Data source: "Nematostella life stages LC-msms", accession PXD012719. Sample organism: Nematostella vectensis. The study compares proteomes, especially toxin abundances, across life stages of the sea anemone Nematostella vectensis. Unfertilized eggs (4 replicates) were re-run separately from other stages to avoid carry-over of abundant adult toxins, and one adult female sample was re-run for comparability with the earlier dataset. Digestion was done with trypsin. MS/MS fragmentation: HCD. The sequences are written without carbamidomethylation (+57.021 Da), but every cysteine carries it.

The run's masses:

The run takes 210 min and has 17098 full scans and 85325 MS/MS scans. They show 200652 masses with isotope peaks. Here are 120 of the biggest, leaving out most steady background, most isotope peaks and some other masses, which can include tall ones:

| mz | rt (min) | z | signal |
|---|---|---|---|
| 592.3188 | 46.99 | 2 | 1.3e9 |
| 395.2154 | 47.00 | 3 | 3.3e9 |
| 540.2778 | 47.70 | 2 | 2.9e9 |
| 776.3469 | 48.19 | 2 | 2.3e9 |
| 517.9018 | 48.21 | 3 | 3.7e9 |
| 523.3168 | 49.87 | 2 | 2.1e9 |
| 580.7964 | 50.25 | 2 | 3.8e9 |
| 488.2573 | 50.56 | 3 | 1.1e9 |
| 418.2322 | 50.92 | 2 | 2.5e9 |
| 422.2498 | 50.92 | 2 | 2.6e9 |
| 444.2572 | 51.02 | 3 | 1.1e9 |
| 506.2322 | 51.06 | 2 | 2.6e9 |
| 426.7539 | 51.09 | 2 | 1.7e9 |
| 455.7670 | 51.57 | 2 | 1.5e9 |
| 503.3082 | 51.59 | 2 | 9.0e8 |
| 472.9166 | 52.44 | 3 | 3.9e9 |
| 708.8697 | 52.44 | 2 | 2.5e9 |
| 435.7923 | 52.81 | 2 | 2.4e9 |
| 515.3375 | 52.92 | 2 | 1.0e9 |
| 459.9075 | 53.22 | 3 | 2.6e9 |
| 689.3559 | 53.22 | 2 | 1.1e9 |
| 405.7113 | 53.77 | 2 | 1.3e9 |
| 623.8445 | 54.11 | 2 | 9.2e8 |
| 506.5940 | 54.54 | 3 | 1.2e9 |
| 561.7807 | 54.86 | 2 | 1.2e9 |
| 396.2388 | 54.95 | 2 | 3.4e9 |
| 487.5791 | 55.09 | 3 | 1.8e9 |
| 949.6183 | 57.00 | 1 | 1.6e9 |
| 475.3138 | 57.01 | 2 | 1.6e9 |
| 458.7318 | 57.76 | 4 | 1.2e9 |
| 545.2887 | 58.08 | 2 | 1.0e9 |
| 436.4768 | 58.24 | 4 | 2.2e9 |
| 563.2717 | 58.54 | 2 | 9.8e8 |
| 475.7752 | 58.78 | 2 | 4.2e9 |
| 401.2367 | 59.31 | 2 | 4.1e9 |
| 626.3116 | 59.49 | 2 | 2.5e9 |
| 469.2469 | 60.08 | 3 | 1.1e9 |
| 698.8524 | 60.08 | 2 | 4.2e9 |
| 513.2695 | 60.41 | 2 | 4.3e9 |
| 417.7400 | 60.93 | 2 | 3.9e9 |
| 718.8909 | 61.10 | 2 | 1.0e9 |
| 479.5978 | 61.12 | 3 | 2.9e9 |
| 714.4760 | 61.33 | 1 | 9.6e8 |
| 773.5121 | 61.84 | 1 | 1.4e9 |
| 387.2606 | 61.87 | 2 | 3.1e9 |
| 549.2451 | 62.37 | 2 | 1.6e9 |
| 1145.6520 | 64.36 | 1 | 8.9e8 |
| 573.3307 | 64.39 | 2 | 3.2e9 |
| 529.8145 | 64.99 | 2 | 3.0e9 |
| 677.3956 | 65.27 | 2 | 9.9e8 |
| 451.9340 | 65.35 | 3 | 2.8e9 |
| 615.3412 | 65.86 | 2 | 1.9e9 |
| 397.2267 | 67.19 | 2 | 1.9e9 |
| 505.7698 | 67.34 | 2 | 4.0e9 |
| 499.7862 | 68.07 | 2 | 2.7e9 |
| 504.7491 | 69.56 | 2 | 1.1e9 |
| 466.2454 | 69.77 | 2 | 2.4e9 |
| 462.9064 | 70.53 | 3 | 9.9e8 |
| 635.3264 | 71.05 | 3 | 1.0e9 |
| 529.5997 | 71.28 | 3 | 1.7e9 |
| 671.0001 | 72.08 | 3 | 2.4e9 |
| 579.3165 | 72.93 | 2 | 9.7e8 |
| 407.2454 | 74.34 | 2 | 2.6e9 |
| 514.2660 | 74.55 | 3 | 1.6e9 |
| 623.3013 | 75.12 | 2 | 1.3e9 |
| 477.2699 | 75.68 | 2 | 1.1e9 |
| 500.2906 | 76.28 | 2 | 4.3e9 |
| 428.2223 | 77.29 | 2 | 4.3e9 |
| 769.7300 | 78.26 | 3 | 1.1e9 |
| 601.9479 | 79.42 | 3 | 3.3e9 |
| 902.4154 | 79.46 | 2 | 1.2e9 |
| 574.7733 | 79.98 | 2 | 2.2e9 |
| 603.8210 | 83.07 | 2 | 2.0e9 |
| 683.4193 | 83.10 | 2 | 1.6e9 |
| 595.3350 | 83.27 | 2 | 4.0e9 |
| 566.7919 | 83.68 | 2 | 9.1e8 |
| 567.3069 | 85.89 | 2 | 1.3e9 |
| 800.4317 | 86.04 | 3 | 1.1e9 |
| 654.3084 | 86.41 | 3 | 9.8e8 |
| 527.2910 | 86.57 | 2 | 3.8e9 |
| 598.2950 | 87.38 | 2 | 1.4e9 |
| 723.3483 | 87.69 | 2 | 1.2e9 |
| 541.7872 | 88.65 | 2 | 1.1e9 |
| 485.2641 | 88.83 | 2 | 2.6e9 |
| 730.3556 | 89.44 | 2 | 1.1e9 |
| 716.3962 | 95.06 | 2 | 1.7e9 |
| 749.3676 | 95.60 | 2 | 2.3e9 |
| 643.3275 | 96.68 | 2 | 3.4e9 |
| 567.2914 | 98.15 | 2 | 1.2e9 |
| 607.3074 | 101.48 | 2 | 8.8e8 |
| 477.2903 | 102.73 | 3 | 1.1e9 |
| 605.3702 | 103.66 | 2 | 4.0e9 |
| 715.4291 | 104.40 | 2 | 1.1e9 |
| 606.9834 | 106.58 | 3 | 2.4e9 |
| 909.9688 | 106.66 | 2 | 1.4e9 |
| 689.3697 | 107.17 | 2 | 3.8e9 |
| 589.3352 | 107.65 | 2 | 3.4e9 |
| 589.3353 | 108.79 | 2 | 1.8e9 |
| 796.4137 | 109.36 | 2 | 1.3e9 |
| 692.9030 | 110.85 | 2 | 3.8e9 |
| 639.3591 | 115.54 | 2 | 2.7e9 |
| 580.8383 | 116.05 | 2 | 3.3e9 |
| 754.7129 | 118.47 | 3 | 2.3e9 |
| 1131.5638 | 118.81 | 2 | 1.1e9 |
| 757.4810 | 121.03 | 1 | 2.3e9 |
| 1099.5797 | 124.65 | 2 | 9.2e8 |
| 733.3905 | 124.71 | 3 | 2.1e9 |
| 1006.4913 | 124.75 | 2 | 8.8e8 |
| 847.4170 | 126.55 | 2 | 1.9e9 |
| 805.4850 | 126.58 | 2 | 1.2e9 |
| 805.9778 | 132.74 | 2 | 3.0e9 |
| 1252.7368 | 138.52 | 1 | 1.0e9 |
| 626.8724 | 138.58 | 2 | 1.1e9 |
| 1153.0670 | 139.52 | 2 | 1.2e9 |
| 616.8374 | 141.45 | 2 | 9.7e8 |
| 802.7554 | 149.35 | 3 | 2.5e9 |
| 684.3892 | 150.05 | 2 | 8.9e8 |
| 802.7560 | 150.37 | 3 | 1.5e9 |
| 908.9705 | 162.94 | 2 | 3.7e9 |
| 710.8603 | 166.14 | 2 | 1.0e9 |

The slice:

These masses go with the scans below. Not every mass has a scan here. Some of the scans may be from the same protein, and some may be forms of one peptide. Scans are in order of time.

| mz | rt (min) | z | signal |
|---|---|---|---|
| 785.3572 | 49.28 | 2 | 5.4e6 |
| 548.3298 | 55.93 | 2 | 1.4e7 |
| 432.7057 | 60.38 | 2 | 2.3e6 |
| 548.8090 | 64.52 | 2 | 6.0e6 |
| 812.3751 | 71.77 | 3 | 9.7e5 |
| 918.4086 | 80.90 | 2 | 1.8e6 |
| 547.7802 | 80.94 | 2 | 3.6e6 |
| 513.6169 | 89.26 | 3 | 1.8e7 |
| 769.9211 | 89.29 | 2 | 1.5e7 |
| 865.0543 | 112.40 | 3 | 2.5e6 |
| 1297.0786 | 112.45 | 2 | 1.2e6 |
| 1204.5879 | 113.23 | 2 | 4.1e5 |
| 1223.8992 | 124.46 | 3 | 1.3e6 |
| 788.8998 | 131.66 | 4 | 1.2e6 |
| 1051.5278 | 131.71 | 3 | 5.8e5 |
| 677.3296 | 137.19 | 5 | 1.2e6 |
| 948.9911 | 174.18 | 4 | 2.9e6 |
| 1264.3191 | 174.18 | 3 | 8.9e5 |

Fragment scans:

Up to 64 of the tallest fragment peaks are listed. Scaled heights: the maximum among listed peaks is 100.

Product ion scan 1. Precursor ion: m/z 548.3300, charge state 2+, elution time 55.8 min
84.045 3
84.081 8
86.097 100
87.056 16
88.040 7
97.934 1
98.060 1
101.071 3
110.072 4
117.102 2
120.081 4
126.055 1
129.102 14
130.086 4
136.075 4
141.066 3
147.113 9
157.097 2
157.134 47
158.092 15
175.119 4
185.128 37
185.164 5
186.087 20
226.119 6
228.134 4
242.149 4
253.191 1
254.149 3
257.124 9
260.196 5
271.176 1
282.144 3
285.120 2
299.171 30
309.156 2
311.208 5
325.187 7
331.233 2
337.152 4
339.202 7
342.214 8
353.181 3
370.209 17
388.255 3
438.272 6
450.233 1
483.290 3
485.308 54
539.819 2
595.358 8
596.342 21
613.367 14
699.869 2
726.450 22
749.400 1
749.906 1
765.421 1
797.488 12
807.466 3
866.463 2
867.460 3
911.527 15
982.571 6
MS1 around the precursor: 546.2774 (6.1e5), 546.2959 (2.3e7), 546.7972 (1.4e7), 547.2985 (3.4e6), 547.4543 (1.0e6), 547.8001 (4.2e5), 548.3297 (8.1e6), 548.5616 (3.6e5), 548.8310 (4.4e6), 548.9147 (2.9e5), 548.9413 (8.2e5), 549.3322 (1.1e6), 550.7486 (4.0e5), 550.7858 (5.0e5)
Putative peptide: LANAIQPGAIK
Conf.: 0.99
Lower-ranked matches: nothing close
From: Apple domain-containing protein (NEMVEDRAFT_v1g244226, A7SC13)
Interpreted peaks: {"84.045": "Imm-Q-NH3", "84.081": "Imm-K-NH3", "86.097": "Imm-L/I", "87.056": "Imm-N", "101.071": "Imm-Q", "129.102": "y_1-H2O", "130.086": "y_1-NH3", "147.113": "y_1", "157.134": "a_2", "158.092": "int AN-CO", "185.128": "b_2", "186.087": "int AN", "226.119": "int QP", "242.149": "int IQ", "257.124": "int ANA", "260.196": "y_2", "271.176": "a_3", "282.144": "b_3-NH3", "299.171": "b_3", "331.233": "y_3", "339.202": "int IQP", "342.214": "a_4", "353.181": "b_4-NH3", "370.209": "b_4", "388.255": "y_4", "483.290": "b_5", "485.308": "y_5", "539.819": "prec-NH3^2", "596.342": "y_6-NH3", "613.367": "y_6", "726.450": "y_7", "765.421": "b_8", "797.488": "y_8", "911.527": "y_9", "982.571": "y_10"}

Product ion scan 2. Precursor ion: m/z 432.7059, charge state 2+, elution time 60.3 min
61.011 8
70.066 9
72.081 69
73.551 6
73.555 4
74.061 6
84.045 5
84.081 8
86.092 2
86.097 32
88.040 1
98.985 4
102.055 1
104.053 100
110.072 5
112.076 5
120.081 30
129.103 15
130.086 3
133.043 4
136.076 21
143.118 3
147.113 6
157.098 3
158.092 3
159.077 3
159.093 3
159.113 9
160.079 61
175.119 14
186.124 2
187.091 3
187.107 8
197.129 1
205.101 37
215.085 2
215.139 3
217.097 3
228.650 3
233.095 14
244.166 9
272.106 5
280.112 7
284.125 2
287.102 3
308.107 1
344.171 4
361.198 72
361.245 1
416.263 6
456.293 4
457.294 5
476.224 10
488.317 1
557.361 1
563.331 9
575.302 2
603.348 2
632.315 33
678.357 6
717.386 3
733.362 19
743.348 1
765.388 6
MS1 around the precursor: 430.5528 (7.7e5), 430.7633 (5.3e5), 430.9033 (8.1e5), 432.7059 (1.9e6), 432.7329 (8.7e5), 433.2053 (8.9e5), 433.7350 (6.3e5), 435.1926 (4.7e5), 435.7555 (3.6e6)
Putative peptide: MTGVDWR
Conf.: 0.99
Lower-ranked matches: nothing close
From: Eukaryotic translation initiation factor 3 subunit D (v1g235689, A7SMR1)
Interpreted peaks: {"72.081": "Imm-V", "74.061": "Imm-T", "88.040": "Imm-D", "104.053": "Imm-M", "129.103": "int GV-CO", "157.098": "int GV", "158.092": "y_1-NH3", "159.077": "int TG", "159.093": "Imm-W", "175.119": "y_1", "205.101": "a_2", "215.085": "b_2-H2O", "233.095": "b_2", "272.106": "b_3-H2O", "344.171": "y_2-NH3", "361.198": "y_2", "476.224": "y_3", "632.315": "y_5", "733.362": "y_6"}
Probable second peptide in the scan: VSDFGLAR [z=2] - b_2 187.107, y_4 416.263, y_5 563.331, y_6 678.357, y_7 765.388

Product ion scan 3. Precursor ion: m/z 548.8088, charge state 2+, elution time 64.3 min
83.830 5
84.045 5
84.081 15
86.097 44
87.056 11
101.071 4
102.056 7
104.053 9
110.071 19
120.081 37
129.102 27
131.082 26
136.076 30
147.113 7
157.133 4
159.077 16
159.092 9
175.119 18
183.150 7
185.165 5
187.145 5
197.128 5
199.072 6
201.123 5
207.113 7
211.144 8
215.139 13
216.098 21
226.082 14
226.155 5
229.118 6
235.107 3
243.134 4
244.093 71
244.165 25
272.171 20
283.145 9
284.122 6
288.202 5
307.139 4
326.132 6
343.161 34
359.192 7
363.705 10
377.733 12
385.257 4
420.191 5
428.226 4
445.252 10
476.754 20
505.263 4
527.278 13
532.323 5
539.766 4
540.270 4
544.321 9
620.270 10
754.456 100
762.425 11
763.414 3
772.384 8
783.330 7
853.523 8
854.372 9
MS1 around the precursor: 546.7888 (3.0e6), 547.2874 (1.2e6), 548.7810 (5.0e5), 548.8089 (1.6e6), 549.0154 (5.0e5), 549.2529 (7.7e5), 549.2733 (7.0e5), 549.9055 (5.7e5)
Putative peptide: NEVPLVGVNR
Conf.: 0.99
Lower-ranked matches: nothing close
From: Eukaryotic translation initiation factor 3 subunit D (v1g235689, A7SMR1)
Interpreted peaks: {"84.045": "Imm-E-H2O", "86.097": "Imm-L/I", "87.056": "a_1", "102.056": "Imm-E", "175.119": "y_1", "183.150": "int PL-CO", "197.128": "int VP", "201.123": "int EV-CO", "211.144": "int PL", "216.098": "a_2", "226.082": "b_2-H2O", "229.118": "int EV", "244.093": "b_2", "326.132": "b_3-NH3", "343.161": "b_3", "377.733": "y_7^2", "428.226": "y_4-NH3", "445.252": "y_4", "544.321": "y_5", "754.456": "y_7", "853.523": "y_8"}

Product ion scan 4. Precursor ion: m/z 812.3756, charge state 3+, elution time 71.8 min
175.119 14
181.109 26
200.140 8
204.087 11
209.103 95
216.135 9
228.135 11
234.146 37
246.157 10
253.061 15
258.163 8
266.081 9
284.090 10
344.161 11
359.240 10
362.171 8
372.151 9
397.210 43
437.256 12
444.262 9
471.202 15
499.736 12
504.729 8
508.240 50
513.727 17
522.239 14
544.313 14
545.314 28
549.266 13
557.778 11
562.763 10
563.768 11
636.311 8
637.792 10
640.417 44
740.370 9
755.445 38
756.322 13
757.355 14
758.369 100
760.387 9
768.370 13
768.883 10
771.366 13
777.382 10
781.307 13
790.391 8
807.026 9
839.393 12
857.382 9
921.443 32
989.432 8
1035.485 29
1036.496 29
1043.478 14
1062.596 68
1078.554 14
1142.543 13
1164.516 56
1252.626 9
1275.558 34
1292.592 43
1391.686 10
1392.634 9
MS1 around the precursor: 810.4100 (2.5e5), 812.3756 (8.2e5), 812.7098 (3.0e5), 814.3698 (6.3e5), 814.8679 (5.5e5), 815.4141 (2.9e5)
Putative peptide: HAFDKGNSWVQENYPTYYSK via the M+1 peak
Conf.: 0.99
Lower-ranked matches: nothing close
From: Transmembrane protein 214 (NEMVEDRAFT_v1g244785, A7SEU8)
Interpreted peaks: {"181.109": "a_2", "200.140": "int VQ-CO", "209.103": "b_2", "216.135": "y_2-H2O", "228.135": "int VQ", "234.146": "y_2", "344.161": "int YPT-H2O", "362.171": "int YPT", "372.151": "int QEN", "397.210": "y_3", "471.202": "b_4", "513.727": "b_9-NH3^2", "522.239": "b_9^2", "562.763": "b_10-H2O^2", "637.792": "y_10-H2O^2", "740.370": "y_6-H2O", "757.355": "b_13^2", "758.369": "y_6", "839.393": "b_8-H2O", "857.382": "b_8", "921.443": "y_7", "1035.485": "y_8", "1036.496": "y_8 iso1", "1043.478": "b_9", "1142.543": "b_10", "1164.516": "y_9", "1275.558": "y_10-NH3", "1292.592": "y_10"}

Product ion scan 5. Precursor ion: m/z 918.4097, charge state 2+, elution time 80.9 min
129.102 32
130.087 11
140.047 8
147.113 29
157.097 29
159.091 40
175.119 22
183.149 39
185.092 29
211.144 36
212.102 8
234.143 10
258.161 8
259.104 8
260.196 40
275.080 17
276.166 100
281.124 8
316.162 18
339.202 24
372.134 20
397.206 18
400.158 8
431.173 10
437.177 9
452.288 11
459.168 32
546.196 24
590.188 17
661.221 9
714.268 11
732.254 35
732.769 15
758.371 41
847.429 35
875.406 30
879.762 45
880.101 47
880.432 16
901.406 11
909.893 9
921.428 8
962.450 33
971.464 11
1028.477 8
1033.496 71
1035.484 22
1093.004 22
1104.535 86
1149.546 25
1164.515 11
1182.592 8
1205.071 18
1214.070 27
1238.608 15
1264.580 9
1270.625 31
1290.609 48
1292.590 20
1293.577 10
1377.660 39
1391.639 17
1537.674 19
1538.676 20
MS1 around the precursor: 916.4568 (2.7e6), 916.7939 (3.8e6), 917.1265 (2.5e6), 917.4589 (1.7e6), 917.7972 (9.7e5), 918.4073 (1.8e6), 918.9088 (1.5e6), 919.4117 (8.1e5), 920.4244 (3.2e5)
Putative peptide: GNSWVQENYPTYYSK
Conf.: 0.90
Lower-ranked matches: nothing close
From: Transmembrane protein 214 (NEMVEDRAFT_v1g244785, A7SEU8)
Interpreted peaks: {"129.102": "y_1-H2O", "130.087": "y_1-NH3", "147.113": "y_1", "159.091": "Imm-W", "234.143": "y_2", "259.104": "b_3", "397.206": "y_3", "758.371": "y_6", "909.893": "prec-NH3^2", "921.428": "y_7", "1035.484": "y_8", "1164.515": "y_9", "1292.590": "y_10", "1391.639": "y_11"}

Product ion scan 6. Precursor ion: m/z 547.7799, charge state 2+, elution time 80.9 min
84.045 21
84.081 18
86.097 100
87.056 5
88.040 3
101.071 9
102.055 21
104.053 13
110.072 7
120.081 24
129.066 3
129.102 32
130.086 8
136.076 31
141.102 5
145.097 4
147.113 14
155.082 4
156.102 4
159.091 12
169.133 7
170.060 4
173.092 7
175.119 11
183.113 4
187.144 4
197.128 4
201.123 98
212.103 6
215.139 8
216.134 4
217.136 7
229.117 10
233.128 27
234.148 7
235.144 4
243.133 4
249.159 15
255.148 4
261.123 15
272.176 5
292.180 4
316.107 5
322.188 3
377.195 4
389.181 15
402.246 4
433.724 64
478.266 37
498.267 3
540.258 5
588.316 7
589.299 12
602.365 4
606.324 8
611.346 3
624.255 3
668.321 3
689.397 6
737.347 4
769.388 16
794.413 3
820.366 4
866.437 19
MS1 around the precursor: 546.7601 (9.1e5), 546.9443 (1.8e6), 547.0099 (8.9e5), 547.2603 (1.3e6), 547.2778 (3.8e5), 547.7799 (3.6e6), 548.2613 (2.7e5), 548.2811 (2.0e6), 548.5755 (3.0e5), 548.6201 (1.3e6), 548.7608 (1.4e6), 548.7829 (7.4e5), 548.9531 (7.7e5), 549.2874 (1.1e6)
Putative peptide: DIPYQPFSK
Conf.: 0.99
Lower-ranked matches: nothing close
From: Eukaryotic translation initiation factor 3 subunit D (v1g235689, A7SMR1)
Interpreted peaks: {"84.045": "Imm-Q-NH3", "84.081": "Imm-K-NH3", "86.097": "Imm-L/I", "88.040": "a_1", "101.071": "Imm-Q", "120.081": "Imm-F", "129.102": "y_1-H2O", "130.086": "y_1-NH3", "136.076": "Imm-Y", "147.113": "y_1", "201.123": "a_2", "216.134": "y_2-H2O", "229.117": "b_2", "233.128": "int PY-CO", "261.123": "int PY", "389.181": "int PYQ", "433.724": "y_7^2", "478.266": "y_4", "588.316": "y_5-H2O", "589.299": "y_5-NH3", "606.324": "y_5", "769.388": "y_6", "866.437": "y_7"}

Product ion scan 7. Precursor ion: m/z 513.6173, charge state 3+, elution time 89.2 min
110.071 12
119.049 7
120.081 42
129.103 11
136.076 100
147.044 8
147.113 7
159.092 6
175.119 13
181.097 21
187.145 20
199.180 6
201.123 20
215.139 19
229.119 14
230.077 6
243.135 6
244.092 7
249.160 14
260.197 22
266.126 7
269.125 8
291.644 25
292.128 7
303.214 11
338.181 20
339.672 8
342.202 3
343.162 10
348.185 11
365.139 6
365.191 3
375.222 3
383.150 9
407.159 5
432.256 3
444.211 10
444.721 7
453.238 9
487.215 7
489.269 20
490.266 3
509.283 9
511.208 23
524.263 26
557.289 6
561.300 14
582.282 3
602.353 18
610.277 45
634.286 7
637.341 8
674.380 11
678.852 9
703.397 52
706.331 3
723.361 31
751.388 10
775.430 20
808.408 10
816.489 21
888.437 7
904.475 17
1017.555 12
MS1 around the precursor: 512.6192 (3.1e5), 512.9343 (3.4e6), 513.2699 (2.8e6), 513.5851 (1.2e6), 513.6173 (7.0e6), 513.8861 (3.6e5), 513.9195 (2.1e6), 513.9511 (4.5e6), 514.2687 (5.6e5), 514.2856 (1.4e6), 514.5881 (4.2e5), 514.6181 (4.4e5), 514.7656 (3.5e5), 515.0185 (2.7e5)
Putative peptide: NMHQVLITLNDLK
Conf.: 0.99
Lower-ranked matches: nothing close
From: Apple domain-containing protein (NEMVEDRAFT_v1g244226, A7SC13)
Interpreted peaks: {"110.071": "Imm-H", "129.103": "y_1-H2O", "147.113": "y_1", "260.197": "y_2", "343.162": "int LND", "365.139": "b_3-H2O", "365.191": "int HQV", "375.222": "y_3", "383.150": "b_3", "444.211": "int TLND", "489.269": "y_4", "511.208": "b_4", "582.282": "a_5", "602.353": "y_5", "610.277": "b_5", "703.397": "y_6", "706.331": "b_6-NH3", "723.361": "b_6", "816.489": "y_7"}

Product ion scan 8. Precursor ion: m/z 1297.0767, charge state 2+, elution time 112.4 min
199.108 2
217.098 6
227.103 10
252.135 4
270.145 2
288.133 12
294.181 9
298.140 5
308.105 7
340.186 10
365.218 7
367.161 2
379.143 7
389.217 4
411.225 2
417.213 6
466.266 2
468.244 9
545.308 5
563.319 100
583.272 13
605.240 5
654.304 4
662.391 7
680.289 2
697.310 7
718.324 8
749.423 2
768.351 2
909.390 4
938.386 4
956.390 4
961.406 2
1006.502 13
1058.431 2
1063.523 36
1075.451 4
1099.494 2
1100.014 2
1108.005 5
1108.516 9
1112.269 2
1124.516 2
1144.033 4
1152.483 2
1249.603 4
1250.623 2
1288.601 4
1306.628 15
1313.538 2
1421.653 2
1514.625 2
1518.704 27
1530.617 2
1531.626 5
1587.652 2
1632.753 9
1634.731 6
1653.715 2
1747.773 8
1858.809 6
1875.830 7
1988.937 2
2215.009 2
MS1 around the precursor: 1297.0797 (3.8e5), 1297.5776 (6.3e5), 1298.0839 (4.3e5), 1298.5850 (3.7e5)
Putative peptide: FCAPEIQDNPDGWGPCSVPTAFK
Conf.: 0.99
Lower-ranked matches: nothing close
From: Eukaryotic translation initiation factor 3 subunit D (v1g235689, A7SMR1)
Interpreted peaks: {"199.108": "int PT", "227.103": "int PE", "252.135": "int PTA-H2O", "270.145": "int PTA", "294.181": "y_2", "298.140": "int APE", "308.105": "b_2", "340.186": "int PEI", "365.218": "y_3", "379.143": "b_3", "411.225": "int APEI", "417.213": "int PTAF", "466.266": "y_4", "468.244": "int PEIQ", "545.308": "y_5-H2O", "563.319": "y_5", "583.272": "int PEIQD", "605.240": "b_5", "662.391": "y_6", "697.310": "int PEIQDN", "718.324": "b_6", "749.423": "y_7", "961.406": "b_8", "1006.502": "y_9", "1058.431": "b_9-NH3", "1063.523": "y_10", "1075.451": "b_9", "1099.494": "y_20-NH3^2", "1108.005": "y_20^2", "1108.516": "y_20^2 iso1", "1249.603": "y_11", "1306.628": "y_12", "1421.653": "y_13", "1518.704": "y_14", "1587.652": "b_14", "1632.753": "y_15", "1747.773": "y_16", "1858.809": "y_17-NH3", "1875.830": "y_17", "2215.009": "y_20"}

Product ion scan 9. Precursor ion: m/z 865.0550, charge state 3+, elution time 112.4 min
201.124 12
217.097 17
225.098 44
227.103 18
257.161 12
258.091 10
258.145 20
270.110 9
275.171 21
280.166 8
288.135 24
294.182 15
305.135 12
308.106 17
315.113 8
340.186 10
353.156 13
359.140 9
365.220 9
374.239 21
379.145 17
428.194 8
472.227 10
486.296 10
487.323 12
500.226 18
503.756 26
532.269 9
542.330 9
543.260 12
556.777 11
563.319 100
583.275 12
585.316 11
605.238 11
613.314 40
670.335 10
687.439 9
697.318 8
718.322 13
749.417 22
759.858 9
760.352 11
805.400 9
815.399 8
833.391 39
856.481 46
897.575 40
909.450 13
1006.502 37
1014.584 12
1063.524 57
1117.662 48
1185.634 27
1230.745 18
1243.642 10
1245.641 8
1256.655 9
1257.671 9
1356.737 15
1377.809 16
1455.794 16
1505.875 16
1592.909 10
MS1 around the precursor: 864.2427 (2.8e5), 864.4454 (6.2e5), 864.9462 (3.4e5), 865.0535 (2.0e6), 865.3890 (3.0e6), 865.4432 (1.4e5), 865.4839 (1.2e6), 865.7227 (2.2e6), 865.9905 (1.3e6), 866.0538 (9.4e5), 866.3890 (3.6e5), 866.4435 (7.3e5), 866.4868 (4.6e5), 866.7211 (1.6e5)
Same neutral mass as scan 8, in a different charge state and at about the same time. The peaks in common include scan 8's b_5, b_6, y_2, y_3, y_5, y_7, y_9 and y_10.
Putative peptide: FCAPEIQDNPDGWGPCSVPTAFK
Conf.: 0.99
Lower-ranked matches: nothing close
From: Eukaryotic translation initiation factor 3 subunit D (v1g235689, A7SMR1)
Interpreted peaks: {"270.110": "int PDG", "294.182": "y_2", "308.106": "b_2", "315.113": "int GPC", "340.186": "int PEI", "365.220": "y_3", "379.145": "b_3", "503.756": "y_9^2", "532.269": "y_10^2", "563.319": "y_5", "583.275": "int PEIQD", "605.238": "b_5", "697.318": "int PEIQDN", "718.322": "b_6", "749.417": "y_7", "759.858": "y_14^2", "909.450": "y_8", "1006.502": "y_9", "1063.524": "y_10"}

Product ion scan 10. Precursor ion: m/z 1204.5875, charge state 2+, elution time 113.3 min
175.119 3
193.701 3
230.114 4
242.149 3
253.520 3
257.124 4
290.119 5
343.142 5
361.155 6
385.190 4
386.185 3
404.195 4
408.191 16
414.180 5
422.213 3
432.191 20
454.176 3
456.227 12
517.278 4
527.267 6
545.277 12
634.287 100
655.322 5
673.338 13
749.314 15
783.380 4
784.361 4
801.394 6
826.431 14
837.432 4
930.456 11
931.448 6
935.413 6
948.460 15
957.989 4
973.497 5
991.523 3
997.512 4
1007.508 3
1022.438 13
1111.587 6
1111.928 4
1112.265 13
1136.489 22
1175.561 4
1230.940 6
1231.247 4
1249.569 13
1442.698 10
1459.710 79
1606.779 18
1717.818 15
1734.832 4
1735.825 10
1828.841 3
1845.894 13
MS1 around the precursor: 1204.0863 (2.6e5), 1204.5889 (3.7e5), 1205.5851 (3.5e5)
Putative peptide: AASMALQQFPILNSSVDPECTK via the M+1 peak
Conf.: 0.99
Lower-ranked matches: nothing close
From: Dihydrolipoamide acetyltransferase component of pyruvate dehydrogenase complex (NEMVEDRAFT_v1g90374, A7RQN7)
Interpreted peaks: {"230.114": "b_3", "242.149": "int LQ", "257.124": "int QQ", "290.119": "int ASM", "343.142": "b_4-H2O", "361.155": "b_4", "404.195": "a_5", "408.191": "y_3", "414.180": "b_5-H2O", "432.191": "b_5", "517.278": "a_6", "527.267": "b_6-H2O", "545.277": "b_6", "634.287": "y_5", "655.322": "b_7-H2O", "673.338": "b_7", "749.314": "y_6", "783.380": "b_8-H2O", "784.361": "b_8-NH3", "801.394": "b_8", "930.456": "b_9-H2O", "935.413": "y_8", "948.460": "b_9", "1022.438": "y_9", "1136.489": "y_10", "1249.569": "y_11", "1459.710": "y_13", "1606.779": "y_14", "1717.818": "y_15-NH3", "1734.832": "y_15", "1735.825": "y_15 iso1"}

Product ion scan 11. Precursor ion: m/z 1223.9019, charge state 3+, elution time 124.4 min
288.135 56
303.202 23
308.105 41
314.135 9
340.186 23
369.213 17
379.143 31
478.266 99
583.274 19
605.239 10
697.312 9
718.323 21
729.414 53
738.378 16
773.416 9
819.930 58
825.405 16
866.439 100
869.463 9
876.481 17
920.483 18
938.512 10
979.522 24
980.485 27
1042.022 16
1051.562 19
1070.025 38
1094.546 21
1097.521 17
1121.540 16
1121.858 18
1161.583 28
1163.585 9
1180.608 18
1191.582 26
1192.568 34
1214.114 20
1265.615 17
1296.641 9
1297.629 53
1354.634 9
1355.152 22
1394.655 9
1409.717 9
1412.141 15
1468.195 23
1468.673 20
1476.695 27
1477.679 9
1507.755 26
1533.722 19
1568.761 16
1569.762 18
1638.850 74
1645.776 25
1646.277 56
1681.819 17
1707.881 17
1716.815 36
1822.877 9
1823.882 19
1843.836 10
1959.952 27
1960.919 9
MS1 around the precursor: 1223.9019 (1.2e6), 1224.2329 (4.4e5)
Putative peptide: FCAPEIQDNPDGWGPCSVPTAFKDIPYQPFSK via the M+1 peak
Conf.: 0.85
Lower-ranked matches: nothing close
From: Eukaryotic translation initiation factor 3 subunit D (v1g235689, A7SMR1)
Interpreted peaks: {"308.105": "b_2", "340.186": "int PEI", "369.213": "int VPTA", "379.143": "b_3", "478.266": "y_4", "583.274": "int PEIQD", "605.239": "b_5", "697.312": "int PEIQDN", "718.323": "b_6", "819.930": "y_14^2", "866.439": "y_7", "869.463": "y_15^2", "979.522": "y_8", "1070.025": "y_19^2", "1094.546": "y_9", "1097.521": "y_29^3", "1191.582": "y_21^2", "1297.629": "y_23^2", "1354.634": "y_24^2", "1638.850": "y_14", "1645.776": "y_29^2", "1646.277": "y_29^2 iso1"}

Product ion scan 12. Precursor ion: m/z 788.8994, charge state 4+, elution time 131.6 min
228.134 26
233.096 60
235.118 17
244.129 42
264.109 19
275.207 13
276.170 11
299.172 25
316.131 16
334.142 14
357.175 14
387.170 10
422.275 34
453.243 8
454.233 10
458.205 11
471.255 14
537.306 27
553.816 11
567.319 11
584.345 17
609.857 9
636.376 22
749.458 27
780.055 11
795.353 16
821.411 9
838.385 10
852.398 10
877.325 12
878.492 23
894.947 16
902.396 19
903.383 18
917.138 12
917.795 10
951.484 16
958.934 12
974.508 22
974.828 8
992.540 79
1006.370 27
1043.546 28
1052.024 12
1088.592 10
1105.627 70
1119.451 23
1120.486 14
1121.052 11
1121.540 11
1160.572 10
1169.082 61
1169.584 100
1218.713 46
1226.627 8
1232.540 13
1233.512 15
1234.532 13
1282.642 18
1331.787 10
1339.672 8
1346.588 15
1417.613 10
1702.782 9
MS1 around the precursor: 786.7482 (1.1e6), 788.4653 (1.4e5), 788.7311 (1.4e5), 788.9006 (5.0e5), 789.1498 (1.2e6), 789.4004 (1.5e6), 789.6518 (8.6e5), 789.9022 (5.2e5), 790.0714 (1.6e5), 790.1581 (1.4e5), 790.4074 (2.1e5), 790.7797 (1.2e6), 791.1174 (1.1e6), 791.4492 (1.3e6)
Putative peptide: TMTAALNIPHFGYCDEILLNELVDFKK
Conf.: 0.99
Lower-ranked matches: nothing close
From: Dihydrolipoamide acetyltransferase component of pyruvate dehydrogenase complex (NEMVEDRAFT_v1g90374, A7RQN7)
Interpreted peaks: {"228.134": "int LN", "233.096": "b_2", "235.118": "int PH", "244.129": "int TAA", "275.207": "y_2", "276.170": "int FK", "299.172": "int ALN", "316.131": "b_3-H2O", "334.142": "b_3", "357.175": "int LNE", "387.170": "b_4-H2O", "422.275": "y_3", "458.205": "b_5-H2O", "537.306": "y_4", "609.857": "y_10^2", "636.376": "y_5", "749.458": "y_6", "878.492": "y_7", "902.396": "b_16-H2O^2", "958.934": "b_17-H2O^2", "992.540": "y_8", "1052.024": "y_17^2", "1088.592": "y_9-NH3", "1105.627": "y_9", "1160.572": "y_19-NH3^2", "1169.082": "y_19^2", "1169.584": "y_19^2 iso1", "1218.713": "y_10", "1282.642": "y_21^2", "1331.787": "y_11"}

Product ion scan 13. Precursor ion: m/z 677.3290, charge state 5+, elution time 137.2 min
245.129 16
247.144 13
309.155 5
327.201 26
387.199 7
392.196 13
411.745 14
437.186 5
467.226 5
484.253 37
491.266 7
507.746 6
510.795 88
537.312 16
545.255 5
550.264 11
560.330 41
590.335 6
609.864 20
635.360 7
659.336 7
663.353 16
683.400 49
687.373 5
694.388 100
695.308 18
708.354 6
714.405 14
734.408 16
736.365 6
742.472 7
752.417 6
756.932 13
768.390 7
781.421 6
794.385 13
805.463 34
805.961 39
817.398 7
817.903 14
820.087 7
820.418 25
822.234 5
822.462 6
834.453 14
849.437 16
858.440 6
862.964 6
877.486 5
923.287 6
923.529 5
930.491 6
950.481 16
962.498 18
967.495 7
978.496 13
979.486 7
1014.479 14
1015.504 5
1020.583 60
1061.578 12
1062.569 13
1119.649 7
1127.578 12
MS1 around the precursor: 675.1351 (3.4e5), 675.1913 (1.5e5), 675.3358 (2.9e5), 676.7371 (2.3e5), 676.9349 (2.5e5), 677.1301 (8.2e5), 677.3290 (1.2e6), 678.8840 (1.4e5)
Putative peptide: unidentified

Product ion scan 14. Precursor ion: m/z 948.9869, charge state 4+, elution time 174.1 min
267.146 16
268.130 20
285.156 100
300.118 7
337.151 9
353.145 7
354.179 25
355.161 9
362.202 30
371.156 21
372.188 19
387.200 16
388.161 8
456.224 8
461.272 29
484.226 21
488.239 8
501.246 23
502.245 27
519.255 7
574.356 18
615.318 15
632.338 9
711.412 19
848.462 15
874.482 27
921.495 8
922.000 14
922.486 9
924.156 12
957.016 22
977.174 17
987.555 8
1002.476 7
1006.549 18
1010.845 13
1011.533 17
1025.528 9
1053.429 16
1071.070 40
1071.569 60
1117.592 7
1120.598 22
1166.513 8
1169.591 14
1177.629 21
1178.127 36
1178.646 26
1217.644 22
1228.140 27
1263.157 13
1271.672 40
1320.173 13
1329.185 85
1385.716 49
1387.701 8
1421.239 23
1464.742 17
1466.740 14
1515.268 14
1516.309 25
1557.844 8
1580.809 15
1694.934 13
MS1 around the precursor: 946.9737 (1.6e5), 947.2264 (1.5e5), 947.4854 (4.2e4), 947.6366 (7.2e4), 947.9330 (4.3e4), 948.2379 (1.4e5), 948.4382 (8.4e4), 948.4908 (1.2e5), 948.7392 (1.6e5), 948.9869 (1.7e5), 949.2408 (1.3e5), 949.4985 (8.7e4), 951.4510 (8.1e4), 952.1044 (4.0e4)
Putative peptide: NGLSFIETSALDSTNVEVAFHNILTEIYHIVSQK via the M+3 peak
Conf.: 0.99
Lower-ranked matches: nothing close
From: Ras-related protein Rab-11A (NEMVEDRAFT_v1g193205, A7ST02)
Interpreted peaks: {"267.146": "b_3-H2O", "268.130": "b_3-NH3", "285.156": "b_3", "354.179": "b_4-H2O", "355.161": "b_4-NH3", "362.202": "y_3", "372.188": "b_4", "461.272": "y_4", "501.246": "b_5-H2O", "519.255": "b_5", "574.356": "y_5", "615.318": "b_6-NH3", "632.338": "b_6", "711.412": "y_6", "874.482": "y_7", "921.495": "y_15^2", "922.000": "y_15^2 iso1", "924.156": "y_24^3", "957.016": "y_16^2", "987.555": "y_8", "1002.476": "b_10-H2O", "1006.549": "y_17^2", "1071.070": "y_18^2", "1071.569": "y_18^2 iso1", "1120.598": "y_19^2", "1177.629": "y_20^2", "1178.127": "y_20^2 iso1", "1217.644": "y_10", "1228.140": "y_21^2", "1263.157": "y_22-NH3^2", "1271.672": "y_22^2", "1320.173": "y_23-H2O^2", "1329.185": "y_23^2", "1385.716": "y_24^2", "1421.239": "y_25^2", "1464.742": "y_26^2", "1515.268": "y_27^2", "1557.844": "y_13", "1694.934": "y_14"}

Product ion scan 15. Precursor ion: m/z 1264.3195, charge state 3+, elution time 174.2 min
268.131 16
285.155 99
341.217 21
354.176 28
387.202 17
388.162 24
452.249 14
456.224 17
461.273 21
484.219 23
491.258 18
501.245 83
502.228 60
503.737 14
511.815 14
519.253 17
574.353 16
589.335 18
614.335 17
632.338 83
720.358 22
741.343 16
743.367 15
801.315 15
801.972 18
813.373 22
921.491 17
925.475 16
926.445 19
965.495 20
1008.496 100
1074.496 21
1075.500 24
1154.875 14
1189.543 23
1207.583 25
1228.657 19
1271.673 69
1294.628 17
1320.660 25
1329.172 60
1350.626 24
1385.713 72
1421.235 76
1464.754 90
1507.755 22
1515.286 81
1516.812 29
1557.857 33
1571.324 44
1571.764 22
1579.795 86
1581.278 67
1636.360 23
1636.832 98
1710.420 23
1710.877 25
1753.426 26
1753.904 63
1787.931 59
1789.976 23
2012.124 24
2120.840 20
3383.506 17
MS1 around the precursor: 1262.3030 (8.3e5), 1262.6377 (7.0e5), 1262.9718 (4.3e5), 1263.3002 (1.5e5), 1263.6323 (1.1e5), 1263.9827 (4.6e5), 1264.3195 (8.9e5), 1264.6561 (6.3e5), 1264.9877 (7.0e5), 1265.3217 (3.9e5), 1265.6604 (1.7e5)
Putative peptide: NGLSFIETSALDSTNVEVAFHNILTEIYHIVSQK via the M+1 peak
Conf.: 0.90
Lower-ranked matches: nothing close
From: Ras-related protein Rab-11A (NEMVEDRAFT_v1g193205, A7ST02)
Interpreted peaks: {"268.131": "b_3-NH3", "285.155": "b_3", "341.217": "int NIL", "354.176": "b_4-H2O", "461.273": "y_4", "491.258": "a_5", "501.245": "b_5-H2O", "502.228": "b_5-NH3", "519.253": "b_5", "574.353": "y_5", "614.335": "b_6-H2O", "632.338": "b_6", "743.367": "b_7-H2O", "921.491": "y_15^2", "1271.673": "y_22^2", "1320.660": "y_23-NH3^2", "1329.172": "y_23^2", "1385.713": "y_24^2", "1421.235": "y_25^2", "1464.754": "y_26^2", "1515.286": "y_27^2", "1557.857": "y_13", "1579.795": "y_28^2", "1636.360": "y_29^2", "1753.426": "y_31^2", "2012.124": "y_17"}

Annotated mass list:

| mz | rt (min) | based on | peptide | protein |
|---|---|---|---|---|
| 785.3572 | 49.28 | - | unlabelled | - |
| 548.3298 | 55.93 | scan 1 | LANAIQPGAIK | Apple domain-containing protein (A7SC13) |
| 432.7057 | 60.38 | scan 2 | MTGVDWR | v1g235689 |
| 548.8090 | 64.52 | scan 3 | NEVPLVGVNR | v1g235689 |
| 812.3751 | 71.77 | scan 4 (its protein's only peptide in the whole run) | HAFDKGNSWVQENYPTYYSK via the M+1 peak | Transmembrane protein 214 (A7SEU8) (rests on one peptide) |
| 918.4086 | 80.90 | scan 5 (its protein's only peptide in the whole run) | GNSWVQENYPTYYSK | Transmembrane protein 214 (A7SEU8) (rests on one peptide) |
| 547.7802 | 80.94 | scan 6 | DIPYQPFSK | v1g235689 |
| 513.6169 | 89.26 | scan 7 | NMHQVLITLNDLK | Apple domain-containing protein (A7SC13) |
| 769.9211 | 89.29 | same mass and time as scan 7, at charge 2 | NMHQVLITLNDLK | Apple domain-containing protein (A7SC13) |
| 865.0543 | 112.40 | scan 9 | FCAPEIQDNPDGWGPCSVPTAFK | v1g235689 |
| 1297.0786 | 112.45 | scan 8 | FCAPEIQDNPDGWGPCSVPTAFK | v1g235689 |
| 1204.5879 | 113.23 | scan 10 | AASMALQQFPILNSSVDPECTK via the M+1 peak | Dihydrolipoamide acetyltransferase component of pyruvate dehydrogenase complex (A7RQN7) |
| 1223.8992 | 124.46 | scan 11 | FCAPEIQDNPDGWGPCSVPTAFKDIPYQPFSK via the M+1 peak | v1g235689 |
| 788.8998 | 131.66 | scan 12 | TMTAALNIPHFGYCDEILLNELVDFKK | Dihydrolipoamide acetyltransferase component of pyruvate dehydrogenase complex (A7RQN7) |
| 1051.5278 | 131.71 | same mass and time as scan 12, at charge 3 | TMTAALNIPHFGYCDEILLNELVDFKK | Dihydrolipoamide acetyltransferase component of pyruvate dehydrogenase complex (A7RQN7) |
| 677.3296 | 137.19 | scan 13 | unlabelled | - |
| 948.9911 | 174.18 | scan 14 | NGLSFIETSALDSTNVEVAFHNILTEIYHIVSQK via the M+3 peak | Ras-related protein Rab-11A (A7ST02) |
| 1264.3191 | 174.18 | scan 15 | NGLSFIETSALDSTNVEVAFHNILTEIYHIVSQK via the M+1 peak | Ras-related protein Rab-11A (A7ST02) |

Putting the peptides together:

- Scans 1 and 7: 2 peptides of Apple domain-containing protein (NEMVEDRAFT_v1g244226, A7SC13). These scans cover residues 650-660 and 703-715 of its 721 residues.
- Scans 2, 3, 6, 8, 9 and 11: 5 peptides of Eukaryotic translation initiation factor 3 subunit D (v1g235689, A7SMR1). These scans cover residues 7-38, 223-232 and 410-416 of its 563 residues.
- Scans 4 and 5: 2 peptides of Transmembrane protein 214 (NEMVEDRAFT_v1g244785, A7SEU8). These scans cover residues 562-581 of its 760 residues.
- Scans 10 and 12: 2 peptides of Dihydrolipoamide acetyltransferase component of pyruvate dehydrogenase complex (NEMVEDRAFT_v1g90374, A7RQN7). These scans cover residues 197-223 and 245-266 of its 413 residues.